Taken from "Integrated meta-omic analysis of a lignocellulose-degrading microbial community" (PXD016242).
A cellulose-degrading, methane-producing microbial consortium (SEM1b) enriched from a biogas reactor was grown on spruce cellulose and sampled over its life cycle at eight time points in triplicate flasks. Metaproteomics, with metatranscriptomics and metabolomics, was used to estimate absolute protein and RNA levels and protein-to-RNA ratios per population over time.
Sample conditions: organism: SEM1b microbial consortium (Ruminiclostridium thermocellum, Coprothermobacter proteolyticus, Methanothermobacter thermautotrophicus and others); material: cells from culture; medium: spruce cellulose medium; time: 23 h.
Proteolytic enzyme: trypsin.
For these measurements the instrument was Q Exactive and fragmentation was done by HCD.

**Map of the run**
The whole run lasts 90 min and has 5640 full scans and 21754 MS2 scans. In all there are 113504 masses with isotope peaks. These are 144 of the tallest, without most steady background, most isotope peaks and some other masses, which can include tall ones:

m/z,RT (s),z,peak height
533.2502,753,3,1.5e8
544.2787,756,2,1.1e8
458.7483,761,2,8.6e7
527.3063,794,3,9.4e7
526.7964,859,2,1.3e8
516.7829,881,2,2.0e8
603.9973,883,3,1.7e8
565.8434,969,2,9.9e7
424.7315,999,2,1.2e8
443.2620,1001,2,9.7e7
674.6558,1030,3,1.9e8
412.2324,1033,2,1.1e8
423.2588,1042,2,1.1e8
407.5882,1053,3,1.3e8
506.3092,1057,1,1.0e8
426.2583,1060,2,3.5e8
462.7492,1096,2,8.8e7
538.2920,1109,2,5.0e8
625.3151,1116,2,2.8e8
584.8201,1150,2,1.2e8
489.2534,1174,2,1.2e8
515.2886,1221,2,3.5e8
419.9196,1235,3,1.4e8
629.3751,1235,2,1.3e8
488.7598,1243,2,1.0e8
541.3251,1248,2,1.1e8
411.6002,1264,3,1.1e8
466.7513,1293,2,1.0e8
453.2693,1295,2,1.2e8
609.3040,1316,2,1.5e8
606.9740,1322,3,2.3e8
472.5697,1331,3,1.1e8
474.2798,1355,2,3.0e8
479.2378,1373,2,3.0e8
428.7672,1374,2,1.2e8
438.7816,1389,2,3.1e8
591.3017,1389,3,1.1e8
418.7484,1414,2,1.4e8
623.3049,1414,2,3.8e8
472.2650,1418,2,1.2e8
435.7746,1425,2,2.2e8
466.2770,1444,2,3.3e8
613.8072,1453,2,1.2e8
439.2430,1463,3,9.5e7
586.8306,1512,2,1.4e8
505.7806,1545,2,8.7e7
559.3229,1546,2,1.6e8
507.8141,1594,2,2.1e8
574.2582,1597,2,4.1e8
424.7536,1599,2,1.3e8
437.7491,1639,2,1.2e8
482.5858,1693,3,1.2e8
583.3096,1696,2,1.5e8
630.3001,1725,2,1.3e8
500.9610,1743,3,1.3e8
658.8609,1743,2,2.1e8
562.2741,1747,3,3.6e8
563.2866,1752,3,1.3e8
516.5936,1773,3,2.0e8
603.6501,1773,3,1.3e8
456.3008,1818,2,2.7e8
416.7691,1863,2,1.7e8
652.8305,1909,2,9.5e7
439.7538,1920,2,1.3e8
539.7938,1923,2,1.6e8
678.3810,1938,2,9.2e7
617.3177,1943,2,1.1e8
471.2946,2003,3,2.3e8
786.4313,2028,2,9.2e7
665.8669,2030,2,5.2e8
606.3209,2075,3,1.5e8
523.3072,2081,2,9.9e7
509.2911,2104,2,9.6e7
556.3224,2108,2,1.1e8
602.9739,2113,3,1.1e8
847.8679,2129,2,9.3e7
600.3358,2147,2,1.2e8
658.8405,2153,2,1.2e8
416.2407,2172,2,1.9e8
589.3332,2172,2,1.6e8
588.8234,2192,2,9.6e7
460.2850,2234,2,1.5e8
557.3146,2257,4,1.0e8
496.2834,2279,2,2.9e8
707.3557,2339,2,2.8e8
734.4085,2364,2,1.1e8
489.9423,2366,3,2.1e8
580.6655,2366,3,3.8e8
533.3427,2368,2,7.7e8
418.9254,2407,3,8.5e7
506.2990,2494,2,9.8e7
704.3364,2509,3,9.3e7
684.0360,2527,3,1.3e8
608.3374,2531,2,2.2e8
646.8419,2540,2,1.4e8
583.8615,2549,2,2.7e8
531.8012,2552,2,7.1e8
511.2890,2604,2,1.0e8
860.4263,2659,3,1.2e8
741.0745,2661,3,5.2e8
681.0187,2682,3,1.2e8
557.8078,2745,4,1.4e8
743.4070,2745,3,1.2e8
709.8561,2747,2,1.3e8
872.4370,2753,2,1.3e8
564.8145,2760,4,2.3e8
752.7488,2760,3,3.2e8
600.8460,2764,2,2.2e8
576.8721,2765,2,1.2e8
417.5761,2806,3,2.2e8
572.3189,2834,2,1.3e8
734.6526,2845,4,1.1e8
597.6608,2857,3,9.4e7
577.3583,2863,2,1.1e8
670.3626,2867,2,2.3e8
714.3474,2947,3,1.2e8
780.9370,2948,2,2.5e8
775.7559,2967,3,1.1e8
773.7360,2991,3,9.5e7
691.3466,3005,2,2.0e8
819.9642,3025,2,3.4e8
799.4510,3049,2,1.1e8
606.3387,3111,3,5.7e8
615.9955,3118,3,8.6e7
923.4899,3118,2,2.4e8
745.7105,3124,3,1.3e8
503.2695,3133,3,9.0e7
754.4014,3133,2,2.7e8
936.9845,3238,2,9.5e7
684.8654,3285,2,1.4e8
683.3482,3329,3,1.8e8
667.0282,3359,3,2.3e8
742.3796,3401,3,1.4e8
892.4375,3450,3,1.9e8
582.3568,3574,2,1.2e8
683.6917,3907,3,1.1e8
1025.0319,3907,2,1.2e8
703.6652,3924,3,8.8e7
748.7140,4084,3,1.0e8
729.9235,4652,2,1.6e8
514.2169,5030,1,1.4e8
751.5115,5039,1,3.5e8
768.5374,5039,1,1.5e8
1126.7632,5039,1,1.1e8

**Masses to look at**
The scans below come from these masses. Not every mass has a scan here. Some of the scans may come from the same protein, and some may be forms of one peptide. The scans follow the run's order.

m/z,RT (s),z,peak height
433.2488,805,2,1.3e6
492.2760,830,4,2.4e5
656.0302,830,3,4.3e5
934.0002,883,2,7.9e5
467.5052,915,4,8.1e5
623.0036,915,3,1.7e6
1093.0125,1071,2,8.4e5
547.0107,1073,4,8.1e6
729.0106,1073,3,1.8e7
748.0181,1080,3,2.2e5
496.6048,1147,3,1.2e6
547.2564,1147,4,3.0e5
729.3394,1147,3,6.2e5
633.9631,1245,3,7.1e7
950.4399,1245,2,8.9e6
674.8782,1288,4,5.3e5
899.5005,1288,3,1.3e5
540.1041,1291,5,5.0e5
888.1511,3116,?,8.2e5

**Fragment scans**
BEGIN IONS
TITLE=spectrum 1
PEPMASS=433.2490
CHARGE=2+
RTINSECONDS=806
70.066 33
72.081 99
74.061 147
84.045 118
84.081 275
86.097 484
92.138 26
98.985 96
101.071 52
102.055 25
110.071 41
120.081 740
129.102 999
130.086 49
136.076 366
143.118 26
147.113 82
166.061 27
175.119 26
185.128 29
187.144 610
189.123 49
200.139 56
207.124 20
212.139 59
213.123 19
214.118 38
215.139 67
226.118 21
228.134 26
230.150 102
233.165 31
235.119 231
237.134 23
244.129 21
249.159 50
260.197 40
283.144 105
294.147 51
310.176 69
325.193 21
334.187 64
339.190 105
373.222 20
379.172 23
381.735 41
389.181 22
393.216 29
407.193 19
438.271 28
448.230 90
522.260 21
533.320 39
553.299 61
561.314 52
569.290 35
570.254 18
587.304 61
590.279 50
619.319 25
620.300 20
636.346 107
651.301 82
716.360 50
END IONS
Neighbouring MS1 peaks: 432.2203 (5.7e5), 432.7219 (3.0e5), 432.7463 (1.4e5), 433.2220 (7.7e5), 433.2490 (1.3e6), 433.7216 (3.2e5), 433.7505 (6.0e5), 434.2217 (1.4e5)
Proposed peptides: unknown

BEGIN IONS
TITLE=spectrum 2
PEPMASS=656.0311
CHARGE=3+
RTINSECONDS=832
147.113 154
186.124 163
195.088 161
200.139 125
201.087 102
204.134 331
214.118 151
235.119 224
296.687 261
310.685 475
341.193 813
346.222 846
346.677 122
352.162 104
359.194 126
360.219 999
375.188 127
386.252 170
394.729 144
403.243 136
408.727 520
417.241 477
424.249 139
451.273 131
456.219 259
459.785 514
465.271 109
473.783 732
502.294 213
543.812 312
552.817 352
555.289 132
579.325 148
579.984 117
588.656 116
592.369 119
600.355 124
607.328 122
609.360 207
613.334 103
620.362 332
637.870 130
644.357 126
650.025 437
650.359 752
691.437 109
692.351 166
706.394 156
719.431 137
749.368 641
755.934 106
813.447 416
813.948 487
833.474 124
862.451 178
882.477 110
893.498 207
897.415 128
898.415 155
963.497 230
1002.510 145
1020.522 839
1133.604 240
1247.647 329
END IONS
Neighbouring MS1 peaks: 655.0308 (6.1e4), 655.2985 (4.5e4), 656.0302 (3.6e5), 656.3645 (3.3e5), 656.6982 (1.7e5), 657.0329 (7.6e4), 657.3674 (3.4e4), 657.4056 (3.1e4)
Proposed peptides:
1. RTKPHVNIGTIGHVDHGK	secure, 99%
Fragment assignments: y1 = 147.113, y2 = 204.134, y3 = 341.193, y4 = 456.219, y5 = 555.289, y6 = 692.351, y6^2 = 346.677, y7 = 749.368, y7^2 = 375.188, y8 = 862.451, y9 = 963.497, y10 = 1020.522, y11 = 1133.604, y12 = 1247.647, b3 = 386.252, b5 = 620.362, b5^2 = 310.685, b6 = 719.431, b6^2 = 360.219, b7 = 833.474, b7^2 = 417.241, b8^2 = 473.783, b9^2 = 502.294, b10^2 = 552.817, b11^2 = 609.360, b12^2 = 637.870, b13^2 = 706.394, b14^2 = 755.934, b15^2 = 813.447, y2-H2O = 186.124, y10-H2O = 1002.510, b7-NH3^2 = 408.727, b8-NH3^2 = 465.271, b10-H2O^2 = 543.812, b11-H2O^2 = 600.355, a5 = 592.369, a6 = 691.437, precursor-H2O^3 = 650.025, precursor-NH3^3 = 650.359, GH internal = 195.088, VN internal = 214.118, PH internal = 235.119, HVD internal = 352.162, b15^2 iso1 = 813.948

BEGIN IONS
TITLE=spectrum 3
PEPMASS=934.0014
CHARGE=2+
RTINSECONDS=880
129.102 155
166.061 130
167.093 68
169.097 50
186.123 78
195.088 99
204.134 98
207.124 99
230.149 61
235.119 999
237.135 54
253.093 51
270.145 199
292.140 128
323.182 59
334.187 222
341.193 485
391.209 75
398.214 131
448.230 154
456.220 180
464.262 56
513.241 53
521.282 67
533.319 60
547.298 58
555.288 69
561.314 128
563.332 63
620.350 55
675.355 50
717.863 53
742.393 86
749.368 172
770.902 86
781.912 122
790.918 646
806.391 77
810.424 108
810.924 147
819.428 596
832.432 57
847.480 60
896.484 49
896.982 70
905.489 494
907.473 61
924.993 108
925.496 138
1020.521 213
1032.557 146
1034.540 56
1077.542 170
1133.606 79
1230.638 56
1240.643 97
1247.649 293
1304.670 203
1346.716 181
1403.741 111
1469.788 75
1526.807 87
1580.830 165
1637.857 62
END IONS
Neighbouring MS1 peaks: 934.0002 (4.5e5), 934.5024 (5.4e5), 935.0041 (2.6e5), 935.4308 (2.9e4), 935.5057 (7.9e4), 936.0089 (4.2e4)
Proposed peptides: no reliable match

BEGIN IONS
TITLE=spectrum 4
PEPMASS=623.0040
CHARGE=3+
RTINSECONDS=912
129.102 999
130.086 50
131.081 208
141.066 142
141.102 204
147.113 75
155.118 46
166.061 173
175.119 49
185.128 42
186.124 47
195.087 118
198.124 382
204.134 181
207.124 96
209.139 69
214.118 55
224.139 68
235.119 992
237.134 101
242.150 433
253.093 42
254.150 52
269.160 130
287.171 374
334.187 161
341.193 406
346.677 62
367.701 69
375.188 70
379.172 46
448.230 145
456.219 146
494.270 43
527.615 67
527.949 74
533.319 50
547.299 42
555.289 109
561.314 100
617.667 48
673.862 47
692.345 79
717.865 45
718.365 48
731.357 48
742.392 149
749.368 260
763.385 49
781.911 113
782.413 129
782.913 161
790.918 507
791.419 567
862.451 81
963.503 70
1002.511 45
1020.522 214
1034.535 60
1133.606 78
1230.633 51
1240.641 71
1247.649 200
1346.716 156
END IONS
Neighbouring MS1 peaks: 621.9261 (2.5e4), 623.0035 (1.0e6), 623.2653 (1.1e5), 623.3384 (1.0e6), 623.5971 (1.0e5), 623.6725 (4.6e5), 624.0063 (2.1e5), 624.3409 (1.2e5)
Proposed peptides:
1. [Carbamidomethyl]-TKPHVNIGTIGHVDHGK	uncertain, 40%
2. TK[Carbamidomethyl]PHVNIGTIGHVDHGK	outside chance, 30%
The doubt is over which residue is modified.
Fragment assignments (top candidate): y1 = 147.113, y2 = 204.134, y3 = 341.193, y4 = 456.219, y5 = 555.289, y6 = 692.345, y6^2 = 346.677, y7 = 749.368, y7^2 = 375.188, y8 = 862.451, y9 = 963.503, y10 = 1020.522, y11 = 1133.606, y12 = 1247.649, y13 = 1346.716, y13^2 = 673.862, y14^2 = 742.392, y15^2 = 790.918, y15^3 = 527.615, b2 = 287.171, b6^2 = 367.701, y1-H2O = 129.102, y1-NH3 = 130.086, y2-H2O = 186.124, y7-H2O = 731.357, y10-H2O = 1002.511, y12-NH3 = 1230.633, y15-H2O^2 = 781.911, b2-H2O = 269.160, b9-H2O^2 = 494.270, a1 = 131.081, GH internal = 195.087, PH-CO internal = 207.124, HV-CO internal = 209.139, VN internal = 214.118, PH internal = 235.119, HV internal = 237.134, DH internal = 253.093, PHV internal = 334.187, PHVN internal = 448.230, PHVNI internal = 561.314, y15^3 iso1 = 527.949, y15-H2O^2 iso1 = 782.413, y15-H2O^2 iso2 = 782.913, y15^2 iso1 = 791.419

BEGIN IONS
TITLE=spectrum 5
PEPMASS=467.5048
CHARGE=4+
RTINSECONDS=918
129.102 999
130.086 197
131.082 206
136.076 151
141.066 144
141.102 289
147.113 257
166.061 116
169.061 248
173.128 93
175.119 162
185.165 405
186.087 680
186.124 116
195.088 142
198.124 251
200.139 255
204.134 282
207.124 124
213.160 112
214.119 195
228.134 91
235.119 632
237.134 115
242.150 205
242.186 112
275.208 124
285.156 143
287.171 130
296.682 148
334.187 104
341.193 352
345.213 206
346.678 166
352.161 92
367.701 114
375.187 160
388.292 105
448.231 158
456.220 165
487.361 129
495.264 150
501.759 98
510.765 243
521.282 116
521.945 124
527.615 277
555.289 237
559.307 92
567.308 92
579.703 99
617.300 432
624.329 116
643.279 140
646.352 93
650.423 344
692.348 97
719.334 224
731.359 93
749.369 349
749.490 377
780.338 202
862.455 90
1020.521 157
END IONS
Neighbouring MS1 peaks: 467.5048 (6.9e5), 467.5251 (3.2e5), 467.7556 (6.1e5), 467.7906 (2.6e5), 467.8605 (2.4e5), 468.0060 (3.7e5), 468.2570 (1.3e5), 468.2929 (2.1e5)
Proposed peptides:
1. TK[Carbamidomethyl]PHVNIGTIGHVDHGK	outside chance, 35%
2. [Carbamidomethyl]-TKPHVNIGTIGHVDHGK	outside chance, 30%
3. TKPH[Carbamidomethyl]VNIGTIGHVDHGK	outside chance, 5%
The doubt is over which residue is modified.
Fragment assignments (top candidate): y1 = 147.113, y2 = 204.134, y3 = 341.193, y4 = 456.220, y5 = 555.289, y6 = 692.348, y6^2 = 346.678, y7 = 749.369, y7^2 = 375.187, y8 = 862.455, y10 = 1020.521, y10^2 = 510.765, y11^2 = 567.308, y12^2 = 624.329, y14^3 = 495.264, y15^3 = 527.615, b2 = 287.171, b4 = 521.282, b6^2 = 367.701, y1-H2O = 129.102, y1-NH3 = 130.086, y2-H2O = 186.124, y7-H2O = 731.359, y10-H2O^2 = 501.759, NIG internal = 285.156, PHV internal = 334.187, HVD internal = 352.161, PHVN internal = 448.231

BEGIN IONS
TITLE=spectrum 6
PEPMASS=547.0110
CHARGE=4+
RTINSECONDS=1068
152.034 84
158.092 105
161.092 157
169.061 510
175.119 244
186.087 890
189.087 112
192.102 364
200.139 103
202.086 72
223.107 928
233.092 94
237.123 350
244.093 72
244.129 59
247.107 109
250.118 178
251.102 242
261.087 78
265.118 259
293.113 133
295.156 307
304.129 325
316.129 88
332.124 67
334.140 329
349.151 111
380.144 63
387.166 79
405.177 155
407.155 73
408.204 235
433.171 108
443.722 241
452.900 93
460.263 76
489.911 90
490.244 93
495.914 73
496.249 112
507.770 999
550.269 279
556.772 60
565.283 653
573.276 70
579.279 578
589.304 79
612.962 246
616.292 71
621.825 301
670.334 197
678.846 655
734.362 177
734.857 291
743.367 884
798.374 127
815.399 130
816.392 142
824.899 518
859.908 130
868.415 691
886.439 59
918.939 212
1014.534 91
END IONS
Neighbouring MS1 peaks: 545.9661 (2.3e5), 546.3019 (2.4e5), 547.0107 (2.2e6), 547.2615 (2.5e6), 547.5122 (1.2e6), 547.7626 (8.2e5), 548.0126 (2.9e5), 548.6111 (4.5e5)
Proposed peptides:
1. ANYTSYENIDKAPEERER	secure, 99%
Fragment assignments: y1 = 175.119, y3 = 460.263, y4 = 589.304, y4^2 = 295.156, y6 = 815.399, y6^2 = 408.204, y7 = 886.439, y7^2 = 443.722, y8 = 1014.534, y8^2 = 507.770, y9^2 = 565.283, y10^2 = 621.825, y11^2 = 678.846, y11^3 = 452.900, y12^2 = 743.367, y12^3 = 495.914, y13^2 = 824.899, y13^3 = 550.269, y14^2 = 868.415, y14^3 = 579.279, y15^2 = 918.939, y15^3 = 612.962, b2 = 186.087, b3 = 349.151, y6-NH3 = 798.374, y9-NH3^2 = 556.772, y11-NH3^2 = 670.334, y12-H2O^2 = 734.362, y12-NH3^2 = 734.857, y13-NH3^2 = 816.392, y14-NH3^2 = 859.908, b2-NH3 = 169.061, b3-NH3 = 332.124, b4-NH3 = 433.171, a2 = 158.092, TS-CO internal = 161.092, TS internal = 189.087, KA internal = 200.139, SY-CO internal = 223.107, SY-H2O internal = 233.092, YT-CO internal = 237.123, EN internal = 244.093, DK internal = 244.129, YT-H2O internal = 247.107, SY internal = 251.102, YT internal = 265.118, YE internal = 293.113, SYE internal = 380.144, YEN internal = 407.155, y12^3 iso1 = 496.249

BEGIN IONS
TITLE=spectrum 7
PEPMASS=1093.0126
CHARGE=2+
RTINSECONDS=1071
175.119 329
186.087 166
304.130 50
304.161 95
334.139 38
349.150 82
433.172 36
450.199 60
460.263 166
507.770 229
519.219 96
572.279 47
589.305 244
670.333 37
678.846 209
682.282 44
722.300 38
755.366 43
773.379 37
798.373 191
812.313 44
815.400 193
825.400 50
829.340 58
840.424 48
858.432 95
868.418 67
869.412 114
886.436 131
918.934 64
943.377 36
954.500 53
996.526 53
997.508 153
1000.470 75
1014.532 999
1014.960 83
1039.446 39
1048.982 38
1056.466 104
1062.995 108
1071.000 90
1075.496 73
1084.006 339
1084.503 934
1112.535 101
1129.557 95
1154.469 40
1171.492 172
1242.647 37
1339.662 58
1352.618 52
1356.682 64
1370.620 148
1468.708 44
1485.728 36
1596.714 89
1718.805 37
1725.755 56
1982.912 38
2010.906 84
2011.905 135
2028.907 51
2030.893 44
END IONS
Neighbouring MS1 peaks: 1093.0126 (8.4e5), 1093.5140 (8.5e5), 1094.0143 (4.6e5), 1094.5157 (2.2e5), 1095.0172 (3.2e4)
The same neutral mass as scan 6, at another charge and at about the same time. Shared peaks include scan 6's y3, y4, y6, y7, y8, y11^2, y14^2 and y15^2.
Proposed peptides:
1. ANYTSYENIDKAPEERER	secure, 99%
Fragment assignments: y1 = 175.119, y2 = 304.161, y3 = 460.263, y4 = 589.305, y6 = 815.400, y7 = 886.436, y8 = 1014.532, y9 = 1129.557, y10 = 1242.647, y11 = 1356.682, y11^2 = 678.846, y12 = 1485.728, y14^2 = 868.418, y15^2 = 918.934, y16^2 = 1000.470, b2 = 186.087, b3 = 349.150, b4 = 450.199, b7 = 829.340, b8 = 943.377, b9 = 1056.466, b10 = 1171.492, b12 = 1370.620, b14 = 1596.714, b15 = 1725.755, b17 = 2010.906, y4-NH3 = 572.279, y6-NH3 = 798.373, y7-NH3 = 869.412, y8-H2O = 996.526, y8-NH3 = 997.508, y9-NH3 = 1112.535, y11-NH3 = 1339.662, y11-NH3^2 = 670.333, y12-NH3 = 1468.708, y14-NH3 = 1718.805, y16-NH3 = 1982.912, y17-NH3^2 = 1048.982, b4-NH3 = 433.172, b5-H2O = 519.219, b6-H2O = 682.282, b7-NH3 = 812.313, b9-NH3 = 1039.446, b10-NH3 = 1154.469, b12-H2O = 1352.618, precursor-H2O^2 = 1084.006, precursor-NH3^2 = 1084.503, b17 iso1 = 2011.905

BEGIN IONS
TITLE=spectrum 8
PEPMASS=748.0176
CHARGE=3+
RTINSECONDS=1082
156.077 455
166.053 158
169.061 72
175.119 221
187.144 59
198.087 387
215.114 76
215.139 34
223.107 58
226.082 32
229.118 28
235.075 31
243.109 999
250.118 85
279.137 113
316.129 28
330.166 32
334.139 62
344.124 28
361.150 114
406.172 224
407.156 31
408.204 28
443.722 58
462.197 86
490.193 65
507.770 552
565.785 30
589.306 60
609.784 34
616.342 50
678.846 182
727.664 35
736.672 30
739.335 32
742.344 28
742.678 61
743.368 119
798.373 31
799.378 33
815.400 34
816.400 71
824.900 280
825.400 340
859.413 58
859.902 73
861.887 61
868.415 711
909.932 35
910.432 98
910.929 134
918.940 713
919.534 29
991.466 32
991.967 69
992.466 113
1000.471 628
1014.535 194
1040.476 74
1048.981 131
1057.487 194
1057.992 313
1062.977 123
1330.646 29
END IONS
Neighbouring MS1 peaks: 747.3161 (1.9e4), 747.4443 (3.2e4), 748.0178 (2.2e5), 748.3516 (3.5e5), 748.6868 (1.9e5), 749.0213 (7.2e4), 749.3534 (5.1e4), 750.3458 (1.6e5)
Compared with scan 6, this peptide measures about 57.02 Da heavier. The peaks in common include that scan's y7^2, y8, y8^2, y11^2, y12^2, y13^2, y14^2 and y15^2. Moved by the same mass: that scan's b2 to 243.109, b3 to 406.172.
Proposed peptides:
1. [Carbamidomethyl]-ANYTSYENIDKAPEERER	favoured, 80%
Fragment assignments: y1 = 175.119, y4 = 589.306, y6 = 815.400, y6^2 = 408.204, y7^2 = 443.722, y8 = 1014.535, y8^2 = 507.770, y11^2 = 678.846, y12^2 = 743.368, y13^2 = 824.900, y14^2 = 868.415, y15^2 = 918.940, y16^2 = 1000.471, y17^2 = 1057.487, b2 = 243.109, b3 = 406.172, y6-NH3 = 798.373, y14-H2O^2 = 859.413, y14-NH3^2 = 859.902, y15-H2O^2 = 909.932, y15-NH3^2 = 910.432, y16-H2O^2 = 991.466, y17-NH3^2 = 1048.981, b2-NH3 = 226.082, b4-NH3 = 490.193, a2 = 215.114, precursor-NH3^3 = 742.344, ID internal = 229.118, YEN internal = 407.156, precursor-NH3^3 iso1 = 742.678, y13^2 iso1 = 825.400, y15-NH3^2 iso1 = 910.929, y16-H2O^2 iso1 = 991.967, y16-H2O^2 iso2 = 992.466, y17^2 iso1 = 1057.992

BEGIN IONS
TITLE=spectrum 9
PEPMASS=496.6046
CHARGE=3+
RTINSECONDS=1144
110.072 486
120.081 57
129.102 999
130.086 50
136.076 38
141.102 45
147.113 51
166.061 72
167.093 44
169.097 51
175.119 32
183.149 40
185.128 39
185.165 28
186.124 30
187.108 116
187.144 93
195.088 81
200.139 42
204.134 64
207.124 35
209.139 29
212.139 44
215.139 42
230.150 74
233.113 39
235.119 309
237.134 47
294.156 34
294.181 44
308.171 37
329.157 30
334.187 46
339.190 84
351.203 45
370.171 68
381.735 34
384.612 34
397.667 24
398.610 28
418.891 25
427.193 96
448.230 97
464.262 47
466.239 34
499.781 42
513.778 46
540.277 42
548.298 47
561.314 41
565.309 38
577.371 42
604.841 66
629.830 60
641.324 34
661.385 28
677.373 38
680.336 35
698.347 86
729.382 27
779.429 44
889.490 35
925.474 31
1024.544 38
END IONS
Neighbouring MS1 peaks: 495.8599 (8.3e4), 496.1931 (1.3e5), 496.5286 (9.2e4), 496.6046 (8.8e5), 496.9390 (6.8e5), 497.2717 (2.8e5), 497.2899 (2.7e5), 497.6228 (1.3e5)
Proposed peptides:
1. TKPHVNIGTIGHVD	secure, 98%
Fragment assignments: y2 = 233.113, y3 = 370.171, y4 = 427.193, y5 = 540.277, y6 = 641.324, y7 = 698.347, y9 = 925.474, y10 = 1024.544, y12^2 = 629.830, b2 = 230.150, b4 = 464.262, b6 = 677.373, b6^2 = 339.190, y7-H2O = 680.336, b2-H2O = 212.139, GHV internal = 294.156, IGH internal = 308.171, PHV internal = 334.187, PHVN internal = 448.230, PHVNI internal = 561.314, H immonium = 110.072

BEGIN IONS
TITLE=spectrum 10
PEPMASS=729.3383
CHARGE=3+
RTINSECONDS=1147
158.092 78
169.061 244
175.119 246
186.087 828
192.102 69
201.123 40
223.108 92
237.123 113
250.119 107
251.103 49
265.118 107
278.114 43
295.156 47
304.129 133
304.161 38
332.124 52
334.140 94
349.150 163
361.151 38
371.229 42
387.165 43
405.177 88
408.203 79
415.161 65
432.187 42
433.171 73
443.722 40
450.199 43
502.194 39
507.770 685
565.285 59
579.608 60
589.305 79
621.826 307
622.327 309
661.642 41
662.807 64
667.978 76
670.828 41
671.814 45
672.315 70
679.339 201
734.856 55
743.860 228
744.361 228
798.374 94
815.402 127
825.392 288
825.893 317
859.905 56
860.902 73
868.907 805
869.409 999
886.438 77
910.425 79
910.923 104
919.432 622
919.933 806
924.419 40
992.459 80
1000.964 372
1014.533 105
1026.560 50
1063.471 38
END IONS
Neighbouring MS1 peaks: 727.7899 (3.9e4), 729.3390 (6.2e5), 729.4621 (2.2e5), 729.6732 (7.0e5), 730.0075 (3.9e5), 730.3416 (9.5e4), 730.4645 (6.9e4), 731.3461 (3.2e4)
Against scan 6, the neutral mass is about 0.98 Da heavier. Shared peaks include scan 6's y6, y6^2, y7, y7^2, y8, y8^2, y9^2 and y10^2. Shifted by that mass, divided by the ion's charge: scan 6's y11^2 to 679.339, y12^2 to 743.860, y13^2 to 825.392, y14^2 to 868.907, y15^2 to 919.432.
Proposed peptides:
1. ANYTSYEN[Deamidated]IDKAPEERER	secure, 99%
Fragment assignments: y1 = 175.119, y2 = 304.161, y4 = 589.305, y4^2 = 295.156, y6 = 815.402, y6^2 = 408.203, y7 = 886.438, y7^2 = 443.722, y8 = 1014.533, y8^2 = 507.770, y9^2 = 565.285, y10^2 = 621.826, y11^2 = 679.339, y12^2 = 743.860, y13^2 = 825.392, y14^2 = 868.907, y15^2 = 919.432, y16^2 = 1000.964, b2 = 186.087, b3 = 349.150, b4 = 450.199, y6-NH3 = 798.374, y7-NH3 = 869.409, y11-NH3^2 = 670.828, y12-H2O^2 = 734.856, y14-H2O^2 = 859.905, y15-H2O^2 = 910.425, y15-NH3^2 = 910.923, y16-NH3^2 = 992.459, b2-NH3 = 169.061, b3-NH3 = 332.124, b4-H2O = 432.187, b4-NH3 = 433.171, a2 = 158.092, SY-CO internal = 223.108, YT-CO internal = 237.123, NY-CO internal = 250.119, SY internal = 251.103, YT internal = 265.118, NY internal = 278.114, y10^2 iso1 = 622.327, y12^2 iso1 = 744.361, y13^2 iso1 = 825.893, y15^2 iso1 = 919.933

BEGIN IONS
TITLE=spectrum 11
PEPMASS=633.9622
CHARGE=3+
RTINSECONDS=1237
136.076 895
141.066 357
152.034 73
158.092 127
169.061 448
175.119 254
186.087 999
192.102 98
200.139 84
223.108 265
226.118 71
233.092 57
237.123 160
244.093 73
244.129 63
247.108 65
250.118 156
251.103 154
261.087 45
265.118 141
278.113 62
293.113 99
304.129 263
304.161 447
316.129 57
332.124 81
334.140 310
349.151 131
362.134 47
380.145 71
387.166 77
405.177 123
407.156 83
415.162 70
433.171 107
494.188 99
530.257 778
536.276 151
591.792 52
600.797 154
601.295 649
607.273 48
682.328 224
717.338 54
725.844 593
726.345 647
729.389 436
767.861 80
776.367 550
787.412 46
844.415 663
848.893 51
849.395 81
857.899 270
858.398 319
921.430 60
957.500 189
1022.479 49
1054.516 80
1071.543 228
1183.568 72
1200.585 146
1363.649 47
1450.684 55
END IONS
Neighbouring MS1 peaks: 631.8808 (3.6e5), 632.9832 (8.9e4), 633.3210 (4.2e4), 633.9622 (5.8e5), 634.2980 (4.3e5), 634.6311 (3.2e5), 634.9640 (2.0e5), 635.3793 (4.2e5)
Compared with scan 7, the neutral mass is about 285.15 Da lighter. Shared peaks include that scan's b2, b3, y1 and y2. Moved by the same mass: that scan's y6 to 530.257 (y4 here), y7 to 601.295 (y5 here), y8 to 729.389 (y6 here), y9 to 844.415 (y7 here), y10 to 957.500 (y8 here).
Proposed peptides:
1. ANYTSYENIDKAPEER	secure, 99%
Fragment assignments: y1 = 175.119, y2 = 304.161, y4 = 530.257, y5 = 601.295, y6 = 729.389, y7 = 844.415, y8 = 957.500, y9 = 1071.543, y9^2 = 536.276, y10 = 1200.585, y10^2 = 600.797, y11 = 1363.649, y11^2 = 682.328, y12 = 1450.684, y12^2 = 725.844, y13^2 = 776.367, y14^2 = 857.899, b2 = 186.087, b3 = 349.151, y9-NH3 = 1054.516, y10-NH3 = 1183.568, y10-H2O^2 = 591.792, y13-NH3^2 = 767.861, y14-H2O^2 = 848.893, b2-NH3 = 169.061, b3-NH3 = 332.124, b4-NH3 = 433.171, a2 = 158.092, KA internal = 200.139, SY-CO internal = 223.108, SY-H2O internal = 233.092, YT-CO internal = 237.123, EN internal = 244.093, DK internal = 244.129, YT-H2O internal = 247.108, NY-CO internal = 250.118, SY internal = 251.103, YT internal = 265.118, NY internal = 278.113, YE internal = 293.113, SYE-H2O internal = 362.134, SYE internal = 380.145, YEN internal = 407.156, SYEN internal = 494.188, Y immonium = 136.076, y12^2 iso1 = 726.345, y14-H2O^2 iso1 = 849.395, y14^2 iso1 = 858.398

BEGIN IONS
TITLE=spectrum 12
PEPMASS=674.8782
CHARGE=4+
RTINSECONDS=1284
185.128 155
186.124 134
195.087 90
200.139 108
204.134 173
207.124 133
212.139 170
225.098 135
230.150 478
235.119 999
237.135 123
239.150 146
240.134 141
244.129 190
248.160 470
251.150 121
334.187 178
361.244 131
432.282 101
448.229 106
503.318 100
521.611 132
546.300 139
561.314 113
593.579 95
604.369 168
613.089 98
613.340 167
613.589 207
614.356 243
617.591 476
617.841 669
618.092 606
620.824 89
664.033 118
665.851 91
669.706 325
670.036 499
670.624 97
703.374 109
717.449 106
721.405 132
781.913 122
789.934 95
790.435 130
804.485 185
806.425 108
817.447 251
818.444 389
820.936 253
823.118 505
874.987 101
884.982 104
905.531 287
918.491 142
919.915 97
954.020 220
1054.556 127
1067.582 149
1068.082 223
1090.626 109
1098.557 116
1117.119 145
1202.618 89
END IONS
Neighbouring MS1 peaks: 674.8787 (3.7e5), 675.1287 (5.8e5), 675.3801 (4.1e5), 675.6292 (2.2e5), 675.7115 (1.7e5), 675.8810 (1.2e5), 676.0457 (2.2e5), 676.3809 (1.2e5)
Proposed peptides:
1. TKPHVNIGTIGHVDHGKTSLTAAITK	secure, 99%
Fragment assignments: y2 = 248.160, y3 = 361.244, y4 = 432.282, y5 = 503.318, y6 = 604.369, y7 = 717.449, y8 = 804.485, y9 = 905.531, y12^2 = 614.356, y14^2 = 721.405, y15^2 = 789.934, y16^2 = 818.444, y17^2 = 874.987, y19^2 = 954.020, y21^2 = 1067.582, y22^2 = 1117.119, y24^3 = 823.118, y24^4 = 617.591, b2 = 230.150, b2-H2O = 212.139, b5-NH3 = 546.300, precursor-NH3^4 = 670.624, TAA internal = 244.129, PHV internal = 334.187, PHVN internal = 448.229, PHVNI internal = 561.314, y24^4 iso1 = 617.841, y24^4 iso2 = 618.092, y15^2 iso1 = 790.435, y21^2 iso1 = 1068.082

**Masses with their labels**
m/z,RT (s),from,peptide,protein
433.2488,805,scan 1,unassigned,-
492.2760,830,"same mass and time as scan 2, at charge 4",RTKPHVNIGTIGHVDHGK,tuf
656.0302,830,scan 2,RTKPHVNIGTIGHVDHGK,tuf
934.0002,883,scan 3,unassigned,-
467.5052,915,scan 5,TK[Carbamidomethyl]PHVNIGTIGHVDHGK (only a guess),"tuf, if the peptide is right"
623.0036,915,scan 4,[Carbamidomethyl]-TKPHVNIGTIGHVDHGK (only a guess),"tuf, if the peptide is right"
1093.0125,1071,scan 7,ANYTSYENIDKAPEERER,tuf
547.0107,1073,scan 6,ANYTSYENIDKAPEERER,tuf
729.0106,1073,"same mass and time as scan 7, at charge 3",ANYTSYENIDKAPEERER,tuf
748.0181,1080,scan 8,[Carbamidomethyl]-ANYTSYENIDKAPEERER (uncertain),"tuf, if the peptide is right"
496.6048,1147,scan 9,TKPHVNIGTIGHVD,tuf
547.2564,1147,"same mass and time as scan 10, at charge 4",ANYTSYEN[Deamidated]IDKAPEERER,tuf
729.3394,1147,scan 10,ANYTSYEN[Deamidated]IDKAPEERER,tuf
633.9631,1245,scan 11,ANYTSYENIDKAPEER,tuf
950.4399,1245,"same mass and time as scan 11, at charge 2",ANYTSYENIDKAPEER,tuf
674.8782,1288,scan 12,TKPHVNIGTIGHVDHGKTSLTAAITK,tuf
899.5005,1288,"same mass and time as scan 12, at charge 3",TKPHVNIGTIGHVDHGKTSLTAAITK,tuf
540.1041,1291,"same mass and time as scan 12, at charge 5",TKPHVNIGTIGHVDHGKTSLTAAITK,tuf
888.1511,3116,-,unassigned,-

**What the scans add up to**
- Scans 2, 6, 7, 9, 10, 11 and 12: 5 peptides of Elongation factor Tu (tuf, A3DJ00, Acetivibrio thermocellus). These scans cover residues 8-34 and 42-59 of its 400 residues. Scans 4, 5 and 8 may belong here too.